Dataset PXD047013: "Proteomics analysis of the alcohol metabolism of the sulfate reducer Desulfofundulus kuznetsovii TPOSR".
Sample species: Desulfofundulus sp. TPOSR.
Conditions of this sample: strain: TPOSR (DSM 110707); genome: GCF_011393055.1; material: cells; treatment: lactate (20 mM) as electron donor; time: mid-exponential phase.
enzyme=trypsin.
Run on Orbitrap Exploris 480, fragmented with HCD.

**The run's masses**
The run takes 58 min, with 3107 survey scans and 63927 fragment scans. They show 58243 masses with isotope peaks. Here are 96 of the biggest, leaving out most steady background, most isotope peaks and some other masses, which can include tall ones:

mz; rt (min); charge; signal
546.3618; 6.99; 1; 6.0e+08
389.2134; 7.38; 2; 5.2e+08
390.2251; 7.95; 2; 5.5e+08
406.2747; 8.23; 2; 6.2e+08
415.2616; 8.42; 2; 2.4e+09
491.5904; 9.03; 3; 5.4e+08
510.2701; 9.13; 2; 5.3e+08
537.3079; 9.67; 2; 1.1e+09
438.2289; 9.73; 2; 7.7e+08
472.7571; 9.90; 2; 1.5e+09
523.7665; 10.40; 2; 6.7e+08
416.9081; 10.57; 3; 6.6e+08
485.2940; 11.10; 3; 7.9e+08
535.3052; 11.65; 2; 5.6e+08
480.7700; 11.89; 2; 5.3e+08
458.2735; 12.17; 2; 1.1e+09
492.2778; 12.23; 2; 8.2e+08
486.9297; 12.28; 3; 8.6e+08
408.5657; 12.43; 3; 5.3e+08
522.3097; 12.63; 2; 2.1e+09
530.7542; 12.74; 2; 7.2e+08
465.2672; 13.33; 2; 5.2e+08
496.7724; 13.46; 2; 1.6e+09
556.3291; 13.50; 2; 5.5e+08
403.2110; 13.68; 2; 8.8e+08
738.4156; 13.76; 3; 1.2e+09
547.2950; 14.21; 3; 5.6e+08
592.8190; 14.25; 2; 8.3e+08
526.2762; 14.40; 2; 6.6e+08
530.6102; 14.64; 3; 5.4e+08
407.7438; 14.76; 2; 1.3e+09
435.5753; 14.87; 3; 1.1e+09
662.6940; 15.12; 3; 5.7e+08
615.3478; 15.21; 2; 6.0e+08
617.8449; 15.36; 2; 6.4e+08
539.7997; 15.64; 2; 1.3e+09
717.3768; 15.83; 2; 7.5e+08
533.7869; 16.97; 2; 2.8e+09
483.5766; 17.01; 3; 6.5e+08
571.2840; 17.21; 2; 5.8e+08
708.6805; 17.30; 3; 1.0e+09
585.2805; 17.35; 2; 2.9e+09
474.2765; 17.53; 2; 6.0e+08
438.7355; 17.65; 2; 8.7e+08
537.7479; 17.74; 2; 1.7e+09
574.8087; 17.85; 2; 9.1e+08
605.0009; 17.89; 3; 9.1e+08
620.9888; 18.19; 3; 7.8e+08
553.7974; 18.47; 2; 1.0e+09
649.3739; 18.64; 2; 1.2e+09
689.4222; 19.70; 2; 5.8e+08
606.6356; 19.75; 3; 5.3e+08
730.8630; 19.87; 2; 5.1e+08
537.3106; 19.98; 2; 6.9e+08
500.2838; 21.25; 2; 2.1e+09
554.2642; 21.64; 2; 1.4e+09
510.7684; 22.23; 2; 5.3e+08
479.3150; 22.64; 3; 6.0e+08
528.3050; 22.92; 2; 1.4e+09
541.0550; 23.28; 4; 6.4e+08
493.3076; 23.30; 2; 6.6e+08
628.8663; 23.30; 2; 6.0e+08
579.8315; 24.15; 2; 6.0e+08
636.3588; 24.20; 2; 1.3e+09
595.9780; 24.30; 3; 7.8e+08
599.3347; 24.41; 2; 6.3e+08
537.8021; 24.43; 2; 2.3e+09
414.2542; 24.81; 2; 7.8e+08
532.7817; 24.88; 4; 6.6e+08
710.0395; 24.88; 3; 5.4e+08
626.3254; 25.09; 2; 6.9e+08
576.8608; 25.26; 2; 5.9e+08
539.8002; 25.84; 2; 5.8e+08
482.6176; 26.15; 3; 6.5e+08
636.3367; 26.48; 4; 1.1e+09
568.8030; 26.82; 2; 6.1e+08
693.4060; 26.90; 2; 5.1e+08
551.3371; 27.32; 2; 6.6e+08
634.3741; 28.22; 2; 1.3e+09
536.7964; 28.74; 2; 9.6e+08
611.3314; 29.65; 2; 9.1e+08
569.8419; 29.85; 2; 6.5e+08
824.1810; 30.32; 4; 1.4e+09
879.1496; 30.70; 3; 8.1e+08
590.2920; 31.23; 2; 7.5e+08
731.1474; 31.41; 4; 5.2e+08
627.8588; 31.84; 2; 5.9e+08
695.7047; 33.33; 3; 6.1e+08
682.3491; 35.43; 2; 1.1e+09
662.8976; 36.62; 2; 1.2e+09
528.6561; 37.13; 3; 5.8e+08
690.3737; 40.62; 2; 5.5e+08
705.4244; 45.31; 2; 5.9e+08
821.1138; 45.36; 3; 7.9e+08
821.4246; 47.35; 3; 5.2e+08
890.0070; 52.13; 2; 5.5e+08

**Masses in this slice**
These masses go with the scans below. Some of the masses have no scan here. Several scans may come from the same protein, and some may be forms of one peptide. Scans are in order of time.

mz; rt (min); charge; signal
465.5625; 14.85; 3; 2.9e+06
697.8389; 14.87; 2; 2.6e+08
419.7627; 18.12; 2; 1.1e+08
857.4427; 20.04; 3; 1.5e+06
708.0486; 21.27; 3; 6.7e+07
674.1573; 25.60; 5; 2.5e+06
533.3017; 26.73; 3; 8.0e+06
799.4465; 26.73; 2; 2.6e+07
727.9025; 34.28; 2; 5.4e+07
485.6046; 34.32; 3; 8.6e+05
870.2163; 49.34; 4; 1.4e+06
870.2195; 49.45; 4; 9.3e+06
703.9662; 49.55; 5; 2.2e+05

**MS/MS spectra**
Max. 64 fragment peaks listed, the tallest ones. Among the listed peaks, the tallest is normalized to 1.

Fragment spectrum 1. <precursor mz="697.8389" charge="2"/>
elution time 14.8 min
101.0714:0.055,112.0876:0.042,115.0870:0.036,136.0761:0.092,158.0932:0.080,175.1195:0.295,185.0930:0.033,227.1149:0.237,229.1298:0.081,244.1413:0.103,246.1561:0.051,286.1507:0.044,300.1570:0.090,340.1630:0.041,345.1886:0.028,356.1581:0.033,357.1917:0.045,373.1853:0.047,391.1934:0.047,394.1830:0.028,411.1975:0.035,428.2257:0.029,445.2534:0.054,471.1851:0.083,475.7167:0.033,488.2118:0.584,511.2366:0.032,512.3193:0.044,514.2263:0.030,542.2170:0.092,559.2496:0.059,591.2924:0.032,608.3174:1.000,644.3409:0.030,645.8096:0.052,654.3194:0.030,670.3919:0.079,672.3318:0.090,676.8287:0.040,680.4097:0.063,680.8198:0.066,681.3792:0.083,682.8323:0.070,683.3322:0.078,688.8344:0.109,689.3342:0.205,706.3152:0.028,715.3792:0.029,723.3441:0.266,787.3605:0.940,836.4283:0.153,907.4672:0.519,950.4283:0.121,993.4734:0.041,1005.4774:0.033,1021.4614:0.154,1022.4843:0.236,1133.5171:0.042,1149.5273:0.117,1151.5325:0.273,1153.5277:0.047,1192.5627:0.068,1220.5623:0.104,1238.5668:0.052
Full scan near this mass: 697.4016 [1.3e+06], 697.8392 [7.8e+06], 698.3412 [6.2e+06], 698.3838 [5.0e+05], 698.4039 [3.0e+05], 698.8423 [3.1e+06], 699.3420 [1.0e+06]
Candidate: SREDAIDYAQAR
Posterior probability: 0.99
Matched peaks: 175.12 y1 +R; 246.16 y2 +A; 445.25 y4 +AQ; 608.32 y5 +Y; 723.34 y6 +D; 836.43 y7 +I; 907.47 y8 +A; 1022.48 y9 +D; 1151.53 y10 +E; 654.32 y11^2 +R; 244.14 b2 +SR; 373.19 b3 +E; 488.21 b4 +D; 559.25 b5 +A; 672.33 b6 +I; 787.36 b7 +D; 394.18 b7^2; 950.43 b8 +Y; 475.72 b8^2; 1021.46 b9 +A; 511.24 b9^2; 1149.53 b10 +Q; 1220.56 b11 +A; 158.09 y1-NH3; 229.13 y2-NH3; 357.19 y3-NH3; 428.23 y4-NH3; 591.29 y5-NH3; 706.32 y6-NH3; 1133.52 y10-H2O; 645.81 y11-NH3^2; 227.11 b2-NH3; 356.16 b3-NH3; 471.19 b4-NH3; 542.22 b5-NH3; 345.19 a3; 644.34 a6; 993.47 a9; 1192.56 a11; 688.83 precursor-H2O^2; 286.15 internal-RE; 300.16 internal-DAI; 101.07 imm. Q; 112.09 imm. R-NH3; 136.08 imm. Y

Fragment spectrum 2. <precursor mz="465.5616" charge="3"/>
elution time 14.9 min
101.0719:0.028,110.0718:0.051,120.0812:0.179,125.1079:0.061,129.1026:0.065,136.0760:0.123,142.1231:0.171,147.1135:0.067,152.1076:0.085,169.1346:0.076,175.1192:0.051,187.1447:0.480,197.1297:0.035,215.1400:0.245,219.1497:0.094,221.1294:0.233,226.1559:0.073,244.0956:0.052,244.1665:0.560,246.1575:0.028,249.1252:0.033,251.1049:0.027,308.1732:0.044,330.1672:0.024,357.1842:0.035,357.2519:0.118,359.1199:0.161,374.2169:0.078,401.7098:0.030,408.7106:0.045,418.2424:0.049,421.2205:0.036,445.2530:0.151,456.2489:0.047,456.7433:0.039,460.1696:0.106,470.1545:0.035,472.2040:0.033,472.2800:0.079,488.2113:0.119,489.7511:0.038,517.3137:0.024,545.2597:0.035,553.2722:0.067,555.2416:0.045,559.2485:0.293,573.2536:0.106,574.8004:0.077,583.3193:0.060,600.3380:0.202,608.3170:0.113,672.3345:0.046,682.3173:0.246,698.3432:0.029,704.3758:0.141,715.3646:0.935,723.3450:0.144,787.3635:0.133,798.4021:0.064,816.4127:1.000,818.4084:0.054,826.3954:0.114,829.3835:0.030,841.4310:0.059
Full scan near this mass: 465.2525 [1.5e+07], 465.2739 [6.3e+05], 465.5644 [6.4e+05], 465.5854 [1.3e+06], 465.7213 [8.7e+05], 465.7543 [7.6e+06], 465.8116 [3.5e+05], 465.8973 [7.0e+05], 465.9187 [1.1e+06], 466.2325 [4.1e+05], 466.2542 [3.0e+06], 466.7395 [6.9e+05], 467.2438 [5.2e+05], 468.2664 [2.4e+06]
Same neutral mass as scan 1, at another charge and at about the same time. The peaks in common include scan 1's b5, b6, b7, y1, y2, y4, y5 and y6.
Candidate: SREDAIDYAQAR
Posterior probability: 0.99
Matched peaks: 175.12 y1 +R; 246.16 y2 +A; 374.22 y3 +Q; 445.25 y4 +A; 608.32 y5 +Y; 723.35 y6 +D; 488.21 b4; 559.25 b5 +A; 672.33 b6 +I; 787.36 b7 +D; 101.07 imm. Q; 136.08 imm. Y

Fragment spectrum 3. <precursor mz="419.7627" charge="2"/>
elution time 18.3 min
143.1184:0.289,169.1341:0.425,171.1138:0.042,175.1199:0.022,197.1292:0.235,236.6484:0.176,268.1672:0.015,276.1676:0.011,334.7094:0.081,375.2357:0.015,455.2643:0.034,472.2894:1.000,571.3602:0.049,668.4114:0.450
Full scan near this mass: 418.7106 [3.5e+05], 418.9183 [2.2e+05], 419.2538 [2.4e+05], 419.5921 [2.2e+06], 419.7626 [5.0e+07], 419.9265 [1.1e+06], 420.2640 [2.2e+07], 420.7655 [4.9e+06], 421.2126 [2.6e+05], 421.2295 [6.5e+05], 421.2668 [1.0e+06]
Candidate: GIPVPVTR
Posterior probability: 0.99
Matched peaks: 175.12 y1 +R; 276.17 y2 +T; 375.24 y3 +V; 472.29 y4 +P; 236.65 y4^2; 571.36 y5 +V; 668.41 y6 +P; 334.71 y6^2; 171.11 b2 +GI; 268.17 b3 +P; 455.26 y4-NH3; 143.12 a2; 169.13 internal-PV-CO; 197.13 internal-PV

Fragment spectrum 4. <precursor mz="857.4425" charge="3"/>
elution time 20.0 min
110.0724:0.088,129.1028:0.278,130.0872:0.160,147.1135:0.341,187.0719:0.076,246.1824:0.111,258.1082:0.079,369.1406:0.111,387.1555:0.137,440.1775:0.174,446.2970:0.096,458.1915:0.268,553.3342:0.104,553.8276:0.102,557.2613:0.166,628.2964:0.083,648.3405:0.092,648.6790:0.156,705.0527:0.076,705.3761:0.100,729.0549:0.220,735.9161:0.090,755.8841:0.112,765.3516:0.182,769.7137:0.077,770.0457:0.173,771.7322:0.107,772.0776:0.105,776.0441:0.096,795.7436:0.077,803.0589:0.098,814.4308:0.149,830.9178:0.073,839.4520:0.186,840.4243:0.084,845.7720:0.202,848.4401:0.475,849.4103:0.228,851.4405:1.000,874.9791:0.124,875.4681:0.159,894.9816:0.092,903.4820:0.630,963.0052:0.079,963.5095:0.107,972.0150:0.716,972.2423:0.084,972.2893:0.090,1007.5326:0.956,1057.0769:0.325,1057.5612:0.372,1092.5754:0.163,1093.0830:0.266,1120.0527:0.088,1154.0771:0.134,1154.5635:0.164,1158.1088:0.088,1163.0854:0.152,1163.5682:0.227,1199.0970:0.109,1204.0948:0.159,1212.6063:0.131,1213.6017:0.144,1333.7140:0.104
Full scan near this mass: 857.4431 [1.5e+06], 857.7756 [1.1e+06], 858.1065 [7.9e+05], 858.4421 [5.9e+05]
Candidate: EGAEAVAHGATGKGNDQVRFELSVK
Posterior probability: 0.99
Matched peaks: 147.11 y1 +K; 246.18 y2 +V; 446.30 y4 +LS; 839.45 y15^2; 874.98 y16^2 +A; 903.48 y17^2 +G; 972.02 y18^2 +H; 1007.53 y19^2 +A; 1057.08 y20^2 +V; 1092.58 y21^2 +A; 814.43 y24^3 +GAE; 187.07 b2 +EG; 258.11 b3 +A; 387.16 b4 +E; 458.19 b5 +A; 557.26 b6 +V; 628.30 b7 +A; 765.35 b8 +H; 1163.09 b23^2; 1212.61 b24^2 +V; 129.10 y1-H2O; 130.09 y1-NH3; 705.38 y6-NH3; 894.98 y17-NH3^2; 963.01 y18-H2O^2; 963.51 y18-NH3^2; 369.14 b4-H2O; 440.18 b5-H2O; 1154.08 b23-H2O^2; 1154.56 b23-NH3^2; 1204.09 b24-NH3^2; 851.44 precursor-H2O^3; 110.07 imm. H; 1093.08 y21^2 13C

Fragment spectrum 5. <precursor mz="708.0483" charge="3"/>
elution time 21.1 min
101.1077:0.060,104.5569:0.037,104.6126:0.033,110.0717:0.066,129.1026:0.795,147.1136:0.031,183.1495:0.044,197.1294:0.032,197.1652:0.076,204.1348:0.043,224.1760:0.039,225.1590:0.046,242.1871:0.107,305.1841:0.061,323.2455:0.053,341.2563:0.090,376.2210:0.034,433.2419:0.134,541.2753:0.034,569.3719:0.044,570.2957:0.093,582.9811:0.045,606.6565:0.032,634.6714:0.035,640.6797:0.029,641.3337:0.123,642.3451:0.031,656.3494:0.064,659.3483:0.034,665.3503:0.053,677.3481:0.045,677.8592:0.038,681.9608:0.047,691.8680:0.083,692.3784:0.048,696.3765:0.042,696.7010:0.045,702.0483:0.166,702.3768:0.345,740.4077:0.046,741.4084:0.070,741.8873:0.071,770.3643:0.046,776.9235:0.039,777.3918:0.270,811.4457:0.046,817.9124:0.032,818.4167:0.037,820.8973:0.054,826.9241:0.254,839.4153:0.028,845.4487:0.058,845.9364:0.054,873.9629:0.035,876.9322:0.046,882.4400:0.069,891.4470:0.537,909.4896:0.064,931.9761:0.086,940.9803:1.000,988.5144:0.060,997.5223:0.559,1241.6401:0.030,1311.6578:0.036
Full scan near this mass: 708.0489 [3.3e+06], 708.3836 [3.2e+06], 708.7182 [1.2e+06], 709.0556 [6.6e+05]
Candidate: KLVEVAEREGAEAVAHGATGK
Posterior probability: 0.99
Matched peaks: 147.11 y1 +K; 204.13 y2 +G; 305.18 y3 +T; 376.22 y4 +A; 433.24 y5 +G; 570.30 y6 +H; 641.33 y7 +A; 740.41 y8 +V; 811.45 y9 +A; 677.35 y14^2; 777.39 y16^2 +AE; 826.92 y17^2 +V; 891.45 y18^2 +E; 940.98 y19^2 +V; 997.52 y20^2 +L; 665.35 y20^3; 242.19 b2 +KL; 341.26 b3 +V; 569.37 b5 +EV; 656.35 b12^2; 691.87 b13^2 +A; 741.41 b14^2 +V; 776.92 b15^2 +A; 845.45 b16^2 +H; 873.96 b17^2 +G; 909.49 b18^2 +A; 988.51 b20^2 +TG; 129.10 y1-H2O; 817.91 y17-H2O^2; 818.42 y17-NH3^2; 882.44 y18-H2O^2; 931.98 y19-H2O^2; 224.18 b2-H2O; 225.16 b2-NH3; 323.25 b3-H2O; 101.11 a1; 702.05 precursor-H2O^3; 702.38 precursor-NH3^3; 110.07 imm. H

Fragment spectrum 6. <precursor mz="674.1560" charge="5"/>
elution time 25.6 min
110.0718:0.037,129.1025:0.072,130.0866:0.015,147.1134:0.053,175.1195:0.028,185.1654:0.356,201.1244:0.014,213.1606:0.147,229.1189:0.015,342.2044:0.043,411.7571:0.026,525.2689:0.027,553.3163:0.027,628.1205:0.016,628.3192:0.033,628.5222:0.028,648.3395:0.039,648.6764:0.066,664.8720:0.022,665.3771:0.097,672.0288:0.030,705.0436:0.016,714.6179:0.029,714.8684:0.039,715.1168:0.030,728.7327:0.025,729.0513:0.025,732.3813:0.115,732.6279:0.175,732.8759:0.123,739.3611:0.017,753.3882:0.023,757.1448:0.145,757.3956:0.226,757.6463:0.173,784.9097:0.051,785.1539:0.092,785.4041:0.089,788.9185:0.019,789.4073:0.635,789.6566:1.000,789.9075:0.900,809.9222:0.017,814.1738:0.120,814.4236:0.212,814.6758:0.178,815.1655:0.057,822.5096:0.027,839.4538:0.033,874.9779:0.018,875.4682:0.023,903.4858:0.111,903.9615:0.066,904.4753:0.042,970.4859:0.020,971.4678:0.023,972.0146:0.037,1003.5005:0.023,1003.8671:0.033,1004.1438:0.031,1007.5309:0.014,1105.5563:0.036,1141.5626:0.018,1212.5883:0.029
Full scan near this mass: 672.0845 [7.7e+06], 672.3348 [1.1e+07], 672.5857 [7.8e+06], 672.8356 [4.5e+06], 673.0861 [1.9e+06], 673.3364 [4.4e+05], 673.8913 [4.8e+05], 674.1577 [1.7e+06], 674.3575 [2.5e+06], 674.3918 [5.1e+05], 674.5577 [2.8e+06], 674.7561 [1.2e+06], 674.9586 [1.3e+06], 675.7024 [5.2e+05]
Compared with scan 4, this peptide measures about 796.44 Da heavier. Shared peaks include scan 4's y1, y15^2, y16^2, y17^2, y18^2, y19^2 and y24^3.
Candidate: LVEVAEREGAEAVAHGATGKGNDQVRFELSVK
Posterior probability: 0.90
Matched peaks: 147.11 y1 +K; 553.32 y9^2; 788.92 y14^2; 839.45 y15^2 +T; 874.98 y16^2 +A; 903.49 y17^2 +G; 972.01 y18^2 +H; 648.34 y18^3; 1007.53 y19^2 +A; 672.03 y19^3; 705.04 y20^3 +V; 728.73 y21^3 +A; 814.42 y24^3 +GAE; 213.16 b2 +LV; 342.20 b3 +E; 809.92 b16^2; 129.10 y1-H2O; 130.09 y1-NH3; 185.17 a2; 110.07 imm. H; 648.68 y18^3 13C

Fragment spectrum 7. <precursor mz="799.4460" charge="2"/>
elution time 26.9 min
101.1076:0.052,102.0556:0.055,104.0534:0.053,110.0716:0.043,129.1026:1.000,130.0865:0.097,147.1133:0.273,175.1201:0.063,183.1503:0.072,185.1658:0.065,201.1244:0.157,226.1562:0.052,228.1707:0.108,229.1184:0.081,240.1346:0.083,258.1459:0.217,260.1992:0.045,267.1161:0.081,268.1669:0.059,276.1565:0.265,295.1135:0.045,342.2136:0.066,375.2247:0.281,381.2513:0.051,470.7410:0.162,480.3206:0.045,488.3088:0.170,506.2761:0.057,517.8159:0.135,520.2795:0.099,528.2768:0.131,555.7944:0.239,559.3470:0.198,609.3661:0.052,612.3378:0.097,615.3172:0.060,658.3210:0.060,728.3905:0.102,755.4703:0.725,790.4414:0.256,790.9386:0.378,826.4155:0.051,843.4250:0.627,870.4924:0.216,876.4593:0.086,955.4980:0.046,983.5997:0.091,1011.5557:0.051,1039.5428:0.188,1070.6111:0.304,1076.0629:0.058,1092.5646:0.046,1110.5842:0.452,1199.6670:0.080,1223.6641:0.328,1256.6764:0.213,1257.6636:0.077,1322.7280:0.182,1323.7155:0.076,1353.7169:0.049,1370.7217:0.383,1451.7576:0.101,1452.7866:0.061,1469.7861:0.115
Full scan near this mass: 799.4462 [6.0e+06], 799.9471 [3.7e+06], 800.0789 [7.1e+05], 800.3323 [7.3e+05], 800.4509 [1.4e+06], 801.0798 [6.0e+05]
Candidate: KVNGESLDPVALVEK
Posterior probability: 0.99
Matched peaks: 147.11 y1 +K; 276.16 y2 +E; 375.22 y3 +V; 488.31 y4 +L; 559.35 y5 +A; 755.47 y7 +PV; 870.49 y8 +D; 1070.61 y10 +SL; 1199.67 y11 +E; 1256.68 y12 +G; 1370.72 y13 +N; 1469.79 y14 +V; 228.17 b2 +KV; 342.21 b3 +N; 528.28 b5 +GE; 615.32 b6 +S; 728.39 b7 +L; 843.43 b8 +D; 470.74 b9^2 +P; 1039.54 b10 +V; 520.28 b10^2; 1110.58 b11 +A; 555.79 b11^2; 1223.66 b12 +L; 612.34 b12^2; 1322.73 b13 +V; 129.10 y1-H2O; 130.09 y1-NH3; 258.15 y2-H2O; 1092.56 b11-H2O; 101.11 a1; 1011.56 a10; 790.44 precursor-H2O^2; 790.94 precursor-NH3^2; 201.12 internal-SL; 229.12 internal-LD; 268.17 internal-PVA; 381.25 internal-PVAL; 480.32 internal-PVALV; 609.37 internal-PVALVE; 102.06 imm. E

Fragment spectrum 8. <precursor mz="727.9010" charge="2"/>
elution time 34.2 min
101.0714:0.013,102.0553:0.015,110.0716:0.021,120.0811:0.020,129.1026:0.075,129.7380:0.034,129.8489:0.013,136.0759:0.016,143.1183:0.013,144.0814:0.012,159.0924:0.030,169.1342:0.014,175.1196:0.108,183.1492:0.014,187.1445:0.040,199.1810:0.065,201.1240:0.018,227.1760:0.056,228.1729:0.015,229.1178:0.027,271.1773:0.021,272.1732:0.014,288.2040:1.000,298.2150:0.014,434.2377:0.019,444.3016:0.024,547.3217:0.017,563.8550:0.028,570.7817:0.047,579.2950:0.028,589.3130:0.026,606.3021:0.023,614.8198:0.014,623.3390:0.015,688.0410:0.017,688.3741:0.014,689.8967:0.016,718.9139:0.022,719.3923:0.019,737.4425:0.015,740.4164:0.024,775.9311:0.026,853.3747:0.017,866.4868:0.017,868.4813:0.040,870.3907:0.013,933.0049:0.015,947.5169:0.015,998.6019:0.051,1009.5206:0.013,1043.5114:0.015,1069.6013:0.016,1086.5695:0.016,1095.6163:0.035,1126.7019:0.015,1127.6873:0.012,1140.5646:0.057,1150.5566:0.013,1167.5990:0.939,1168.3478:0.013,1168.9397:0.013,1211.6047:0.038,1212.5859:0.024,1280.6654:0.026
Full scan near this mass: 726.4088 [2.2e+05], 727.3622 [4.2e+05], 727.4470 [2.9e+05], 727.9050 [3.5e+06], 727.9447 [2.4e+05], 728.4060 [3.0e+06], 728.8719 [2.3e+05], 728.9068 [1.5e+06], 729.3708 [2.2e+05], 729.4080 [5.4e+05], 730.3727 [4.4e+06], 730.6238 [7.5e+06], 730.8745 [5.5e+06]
Candidate: IIAPWREWDIR
Posterior probability: 0.99
Matched peaks: 175.12 y1 +R; 288.20 y2 +I; 589.31 y4 +WD; 579.30 y8^2; 614.82 y9^2 +A; 227.18 b2 +II; 298.22 b3 +A; 737.44 b6 +PWR; 866.49 b7 +E; 1167.60 b9 +WD; 1280.67 b10 +I; 271.18 y2-NH3; 1043.51 y7-NH3; 1140.56 y8-NH3; 570.78 y8-NH3^2; 1211.60 y9-NH3; 606.30 y9-NH3^2; 1150.56 b9-NH3; 199.18 a2; 719.39 precursor-NH3^2; 201.12 internal-DI-CO; 229.12 internal-DI; 870.39 internal-PWREWD; 102.06 imm. E; 159.09 imm. W

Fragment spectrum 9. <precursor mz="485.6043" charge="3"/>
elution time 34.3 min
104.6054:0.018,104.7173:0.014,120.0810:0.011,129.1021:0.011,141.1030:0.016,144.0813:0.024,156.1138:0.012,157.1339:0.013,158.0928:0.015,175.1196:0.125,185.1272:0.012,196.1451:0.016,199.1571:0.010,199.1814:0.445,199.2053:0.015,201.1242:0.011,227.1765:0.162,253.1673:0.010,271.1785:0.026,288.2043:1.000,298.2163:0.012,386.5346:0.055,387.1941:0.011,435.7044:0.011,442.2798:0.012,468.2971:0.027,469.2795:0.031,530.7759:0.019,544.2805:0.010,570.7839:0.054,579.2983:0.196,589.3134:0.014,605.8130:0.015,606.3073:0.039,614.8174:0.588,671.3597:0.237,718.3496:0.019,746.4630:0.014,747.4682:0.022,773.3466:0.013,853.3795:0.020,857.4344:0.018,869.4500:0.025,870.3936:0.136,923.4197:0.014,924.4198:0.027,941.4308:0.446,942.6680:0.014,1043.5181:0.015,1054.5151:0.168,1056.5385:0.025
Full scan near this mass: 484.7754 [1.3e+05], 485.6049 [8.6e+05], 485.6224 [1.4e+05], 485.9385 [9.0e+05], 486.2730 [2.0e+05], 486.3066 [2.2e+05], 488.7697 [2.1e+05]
Same neutral mass as scan 8, at another charge and at about the same time. Shared peaks include scan 8's b2, b3, y1, y2, y4, y8^2 and y9^2.
Candidate: IIAPWREWDIR
Posterior probability: 0.99
Matched peaks: 175.12 y1 +R; 288.20 y2 +I; 589.31 y4 +WD; 718.35 y5 +E; 530.78 y7^2 +WR; 579.30 y8^2 +P; 386.53 y8^3; 614.82 y9^2 +A; 671.36 y10^2 +I; 227.18 b2 +II; 298.22 b3 +A; 158.09 y1-NH3; 271.18 y2-NH3; 857.43 y6-NH3; 1043.52 y7-NH3; 570.78 y8-NH3^2; 605.81 y9-H2O^2; 606.31 y9-NH3^2; 199.18 a2; 157.13 internal-IA-CO; 185.13 internal-IA; 870.39 internal-PWREWD

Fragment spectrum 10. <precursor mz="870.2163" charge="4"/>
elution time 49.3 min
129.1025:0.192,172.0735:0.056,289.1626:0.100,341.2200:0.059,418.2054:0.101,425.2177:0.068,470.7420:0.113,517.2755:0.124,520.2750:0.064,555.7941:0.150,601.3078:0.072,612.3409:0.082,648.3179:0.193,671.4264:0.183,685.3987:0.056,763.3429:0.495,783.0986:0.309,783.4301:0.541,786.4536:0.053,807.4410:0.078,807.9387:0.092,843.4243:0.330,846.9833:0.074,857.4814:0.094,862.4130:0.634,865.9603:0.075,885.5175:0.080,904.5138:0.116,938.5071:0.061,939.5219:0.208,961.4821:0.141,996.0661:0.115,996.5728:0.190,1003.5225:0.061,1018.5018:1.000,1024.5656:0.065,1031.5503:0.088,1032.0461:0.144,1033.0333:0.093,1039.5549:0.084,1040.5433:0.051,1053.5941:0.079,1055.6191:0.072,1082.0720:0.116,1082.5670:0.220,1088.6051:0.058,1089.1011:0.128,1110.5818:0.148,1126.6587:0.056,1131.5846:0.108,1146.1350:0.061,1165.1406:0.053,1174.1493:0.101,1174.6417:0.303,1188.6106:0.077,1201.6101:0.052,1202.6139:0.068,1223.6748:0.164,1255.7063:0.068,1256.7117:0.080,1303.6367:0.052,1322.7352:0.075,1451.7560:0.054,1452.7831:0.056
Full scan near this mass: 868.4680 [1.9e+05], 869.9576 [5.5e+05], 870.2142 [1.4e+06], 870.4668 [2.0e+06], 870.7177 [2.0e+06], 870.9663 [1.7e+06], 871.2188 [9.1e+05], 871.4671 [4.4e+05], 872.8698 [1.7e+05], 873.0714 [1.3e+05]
Against scan 7, the neutral mass is about 1879.96 Da heavier. Recurring here: that scan's b9^2, b10, b10^2, b11, b11^2, b12, b12^2 and b13.
Candidate: KVNGESLDPVALVEKLNALGGANGIGVVDMVENR
Posterior probability: 0.99
Matched peaks: 289.16 y2 +NR; 418.21 y3 +E; 517.28 y4 +V; 648.32 y5 +M; 763.34 y6 +D; 862.41 y7 +V; 961.48 y8 +V; 1018.50 y9 +G; 1131.58 y10 +I; 1188.61 y11 +G; 843.42 b8; 470.74 b9^2 +P; 1039.55 b10 +V; 520.28 b10^2; 1110.58 b11 +A; 555.79 b11^2; 1223.67 b12 +L; 612.34 b12^2; 1322.74 b13 +V; 846.98 b16^2 +EKL; 939.52 b18^2 +NA; 996.07 b19^2 +L; 1024.57 b20^2 +G; 1088.61 b22^2 +GA; 1174.15 b24^2 +NG; 783.10 b24^3; 1165.14 b24-H2O^2; 865.96 precursor-NH3^4; 172.07 internal-NG; 783.43 b24^3 13C; 996.57 b19^2 13C; 1089.10 b22^2 13C
Likely co-fragmented peptide: VKALPDGMGFNALTGEYVNMIEAGIVDPAKVTR/4 at m/z 869.96, with 671.43 y6; 786.45 y7; 885.52 y8; 1055.62 y10; 1126.66 y11; 1201.61 b12; 1255.71 y12

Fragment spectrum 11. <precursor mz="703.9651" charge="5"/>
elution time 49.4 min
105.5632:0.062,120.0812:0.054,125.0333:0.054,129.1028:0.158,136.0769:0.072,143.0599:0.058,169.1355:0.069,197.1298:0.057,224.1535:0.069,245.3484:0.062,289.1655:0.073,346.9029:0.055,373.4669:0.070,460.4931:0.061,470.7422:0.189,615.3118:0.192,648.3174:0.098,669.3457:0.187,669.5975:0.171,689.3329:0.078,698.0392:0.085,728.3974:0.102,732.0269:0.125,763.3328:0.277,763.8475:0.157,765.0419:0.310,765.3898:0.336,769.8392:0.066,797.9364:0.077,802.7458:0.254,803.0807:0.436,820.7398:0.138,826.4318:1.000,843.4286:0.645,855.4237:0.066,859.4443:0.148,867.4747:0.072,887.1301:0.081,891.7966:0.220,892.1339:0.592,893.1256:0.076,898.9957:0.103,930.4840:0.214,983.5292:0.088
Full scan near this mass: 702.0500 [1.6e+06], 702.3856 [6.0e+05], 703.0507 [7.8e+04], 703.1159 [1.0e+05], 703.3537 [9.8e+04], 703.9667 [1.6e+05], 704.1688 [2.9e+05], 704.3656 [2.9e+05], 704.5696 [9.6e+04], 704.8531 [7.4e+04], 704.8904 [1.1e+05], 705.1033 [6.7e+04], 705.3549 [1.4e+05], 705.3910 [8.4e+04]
Candidate: KVNGESLDPVALVEKLNALGGANGIGVVDMVENR + a calcium ion in place of two protons (+37.947 Da) (site open)
Posterior probability: 0.40
Matched peaks: 289.17 y2 +NR; 648.32 y5 +MVE; 763.33 y6 +D; 732.03 y21^3; 765.04 y22^3 +V; 802.75 y23^3 +L; 826.43 y24^3 +A; 859.44 y25^3 +V; 891.80 y26^3 +P; 615.31 b6; 728.40 b7 +L; 843.43 b8 +D; 470.74 b9^2 +P; 169.14 internal-PV-CO; 197.13 internal-PV; 803.08 y23^3 13C; 892.13 y26^3 13C

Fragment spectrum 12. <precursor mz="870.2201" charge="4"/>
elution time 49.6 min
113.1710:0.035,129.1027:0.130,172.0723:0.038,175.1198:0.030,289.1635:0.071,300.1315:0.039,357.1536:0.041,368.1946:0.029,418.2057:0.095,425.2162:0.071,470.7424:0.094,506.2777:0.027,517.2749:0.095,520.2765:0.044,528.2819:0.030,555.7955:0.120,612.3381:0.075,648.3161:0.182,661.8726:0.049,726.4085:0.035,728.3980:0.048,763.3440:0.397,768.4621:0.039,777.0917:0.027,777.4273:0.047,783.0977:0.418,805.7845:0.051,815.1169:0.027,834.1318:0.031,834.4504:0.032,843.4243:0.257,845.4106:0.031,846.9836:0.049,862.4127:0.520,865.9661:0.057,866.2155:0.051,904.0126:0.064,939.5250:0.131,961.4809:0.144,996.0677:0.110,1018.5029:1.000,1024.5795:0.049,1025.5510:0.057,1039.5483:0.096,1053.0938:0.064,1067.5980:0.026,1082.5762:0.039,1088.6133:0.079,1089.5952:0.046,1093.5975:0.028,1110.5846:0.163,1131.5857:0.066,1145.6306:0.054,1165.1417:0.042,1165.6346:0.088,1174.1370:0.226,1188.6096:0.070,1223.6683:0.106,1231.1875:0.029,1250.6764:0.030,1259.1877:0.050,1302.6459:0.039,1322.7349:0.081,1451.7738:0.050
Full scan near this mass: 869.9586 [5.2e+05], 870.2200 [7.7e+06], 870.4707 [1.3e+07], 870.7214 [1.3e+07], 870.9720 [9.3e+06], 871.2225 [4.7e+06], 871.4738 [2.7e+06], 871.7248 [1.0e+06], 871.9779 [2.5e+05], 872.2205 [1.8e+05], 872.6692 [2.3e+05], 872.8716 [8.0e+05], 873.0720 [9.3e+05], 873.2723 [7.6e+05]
The same precursor as scan 10 and at about the same time. The peaks in common include scan 10's y4, y5, y6, y7, y8, y9, y10 and y11.
Candidate: KVNGESLDPVALVEKLNALGGANGIGVVDMVENR
Posterior probability: 0.99
Matched peaks: 175.12 y1 +R; 289.16 y2 +N; 418.21 y3 +E; 517.27 y4 +V; 648.32 y5 +M; 763.34 y6 +D; 862.41 y7 +V; 961.48 y8 +V; 1018.50 y9 +G; 1131.59 y10 +I; 1188.61 y11 +G; 1302.65 y12 +N; 528.28 b5; 728.40 b7 +SL; 843.42 b8 +D; 470.74 b9^2 +P; 1039.55 b10 +V; 520.28 b10^2; 1110.58 b11 +A; 555.80 b11^2; 1223.67 b12 +L; 612.34 b12^2; 1322.73 b13 +V; 661.87 b13^2; 1451.77 b14 +E; 846.98 b16^2 +KL; 904.01 b17^2 +N; 939.53 b18^2 +A; 996.07 b19^2 +L; 1024.58 b20^2 +G; 1053.09 b21^2 +G; 1088.61 b22^2 +A; 1145.63 b23^2 +N; 1174.14 b24^2 +G; 783.10 b24^3; 1259.19 b26^2 +IG; 1165.14 b24-H2O^2; 1165.63 b24-NH3^2; 1250.68 b26-NH3^2; 865.97 precursor-NH3^4; 172.07 internal-NG; 300.13 internal-GGAN; 866.22 precursor-NH3^4 13C

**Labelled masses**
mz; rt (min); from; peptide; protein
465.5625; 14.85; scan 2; SREDAIDYAQAR; argG
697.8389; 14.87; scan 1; SREDAIDYAQAR; argG
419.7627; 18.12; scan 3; GIPVPVTR; argG
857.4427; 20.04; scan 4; EGAEAVAHGATGKGNDQVRFELSVK; argG
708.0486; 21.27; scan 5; KLVEVAEREGAEAVAHGATGK; argG
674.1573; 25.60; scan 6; LVEVAEREGAEAVAHGATGKGNDQVRFELSVK; argG
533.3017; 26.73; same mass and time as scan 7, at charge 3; KVNGESLDPVALVEK; argG
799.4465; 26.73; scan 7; KVNGESLDPVALVEK; argG
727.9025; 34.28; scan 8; IIAPWREWDIR; argG (or a close relative)
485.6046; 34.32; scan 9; IIAPWREWDIR; argG (or a close relative)
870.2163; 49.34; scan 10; KVNGESLDPVALVEKLNALGGANGIGVVDMVENR; argG
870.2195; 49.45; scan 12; KVNGESLDPVALVEKLNALGGANGIGVVDMVENR; argG
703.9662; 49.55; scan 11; KVNGESLDPVALVEKLNALGGANGIGVVDMVENR with a calcium ion in place of two protons (+37.947 Da) (unlocalised) (only a guess); argG, if the peptide is right

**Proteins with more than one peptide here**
- Scans 1, 2, 3, 4, 5, 6, 7, 8, 9, 10 and 12: 8 peptides of Argininosuccinate synthase (argG, A0A1M6J1U4, Desulfofundulus thermosubterraneus). These scans cover residues 99-131, 139-169 and 228-261 of its 403 residues. 1 of the peptides could also come from a close relative. Scan 11 may belong here too.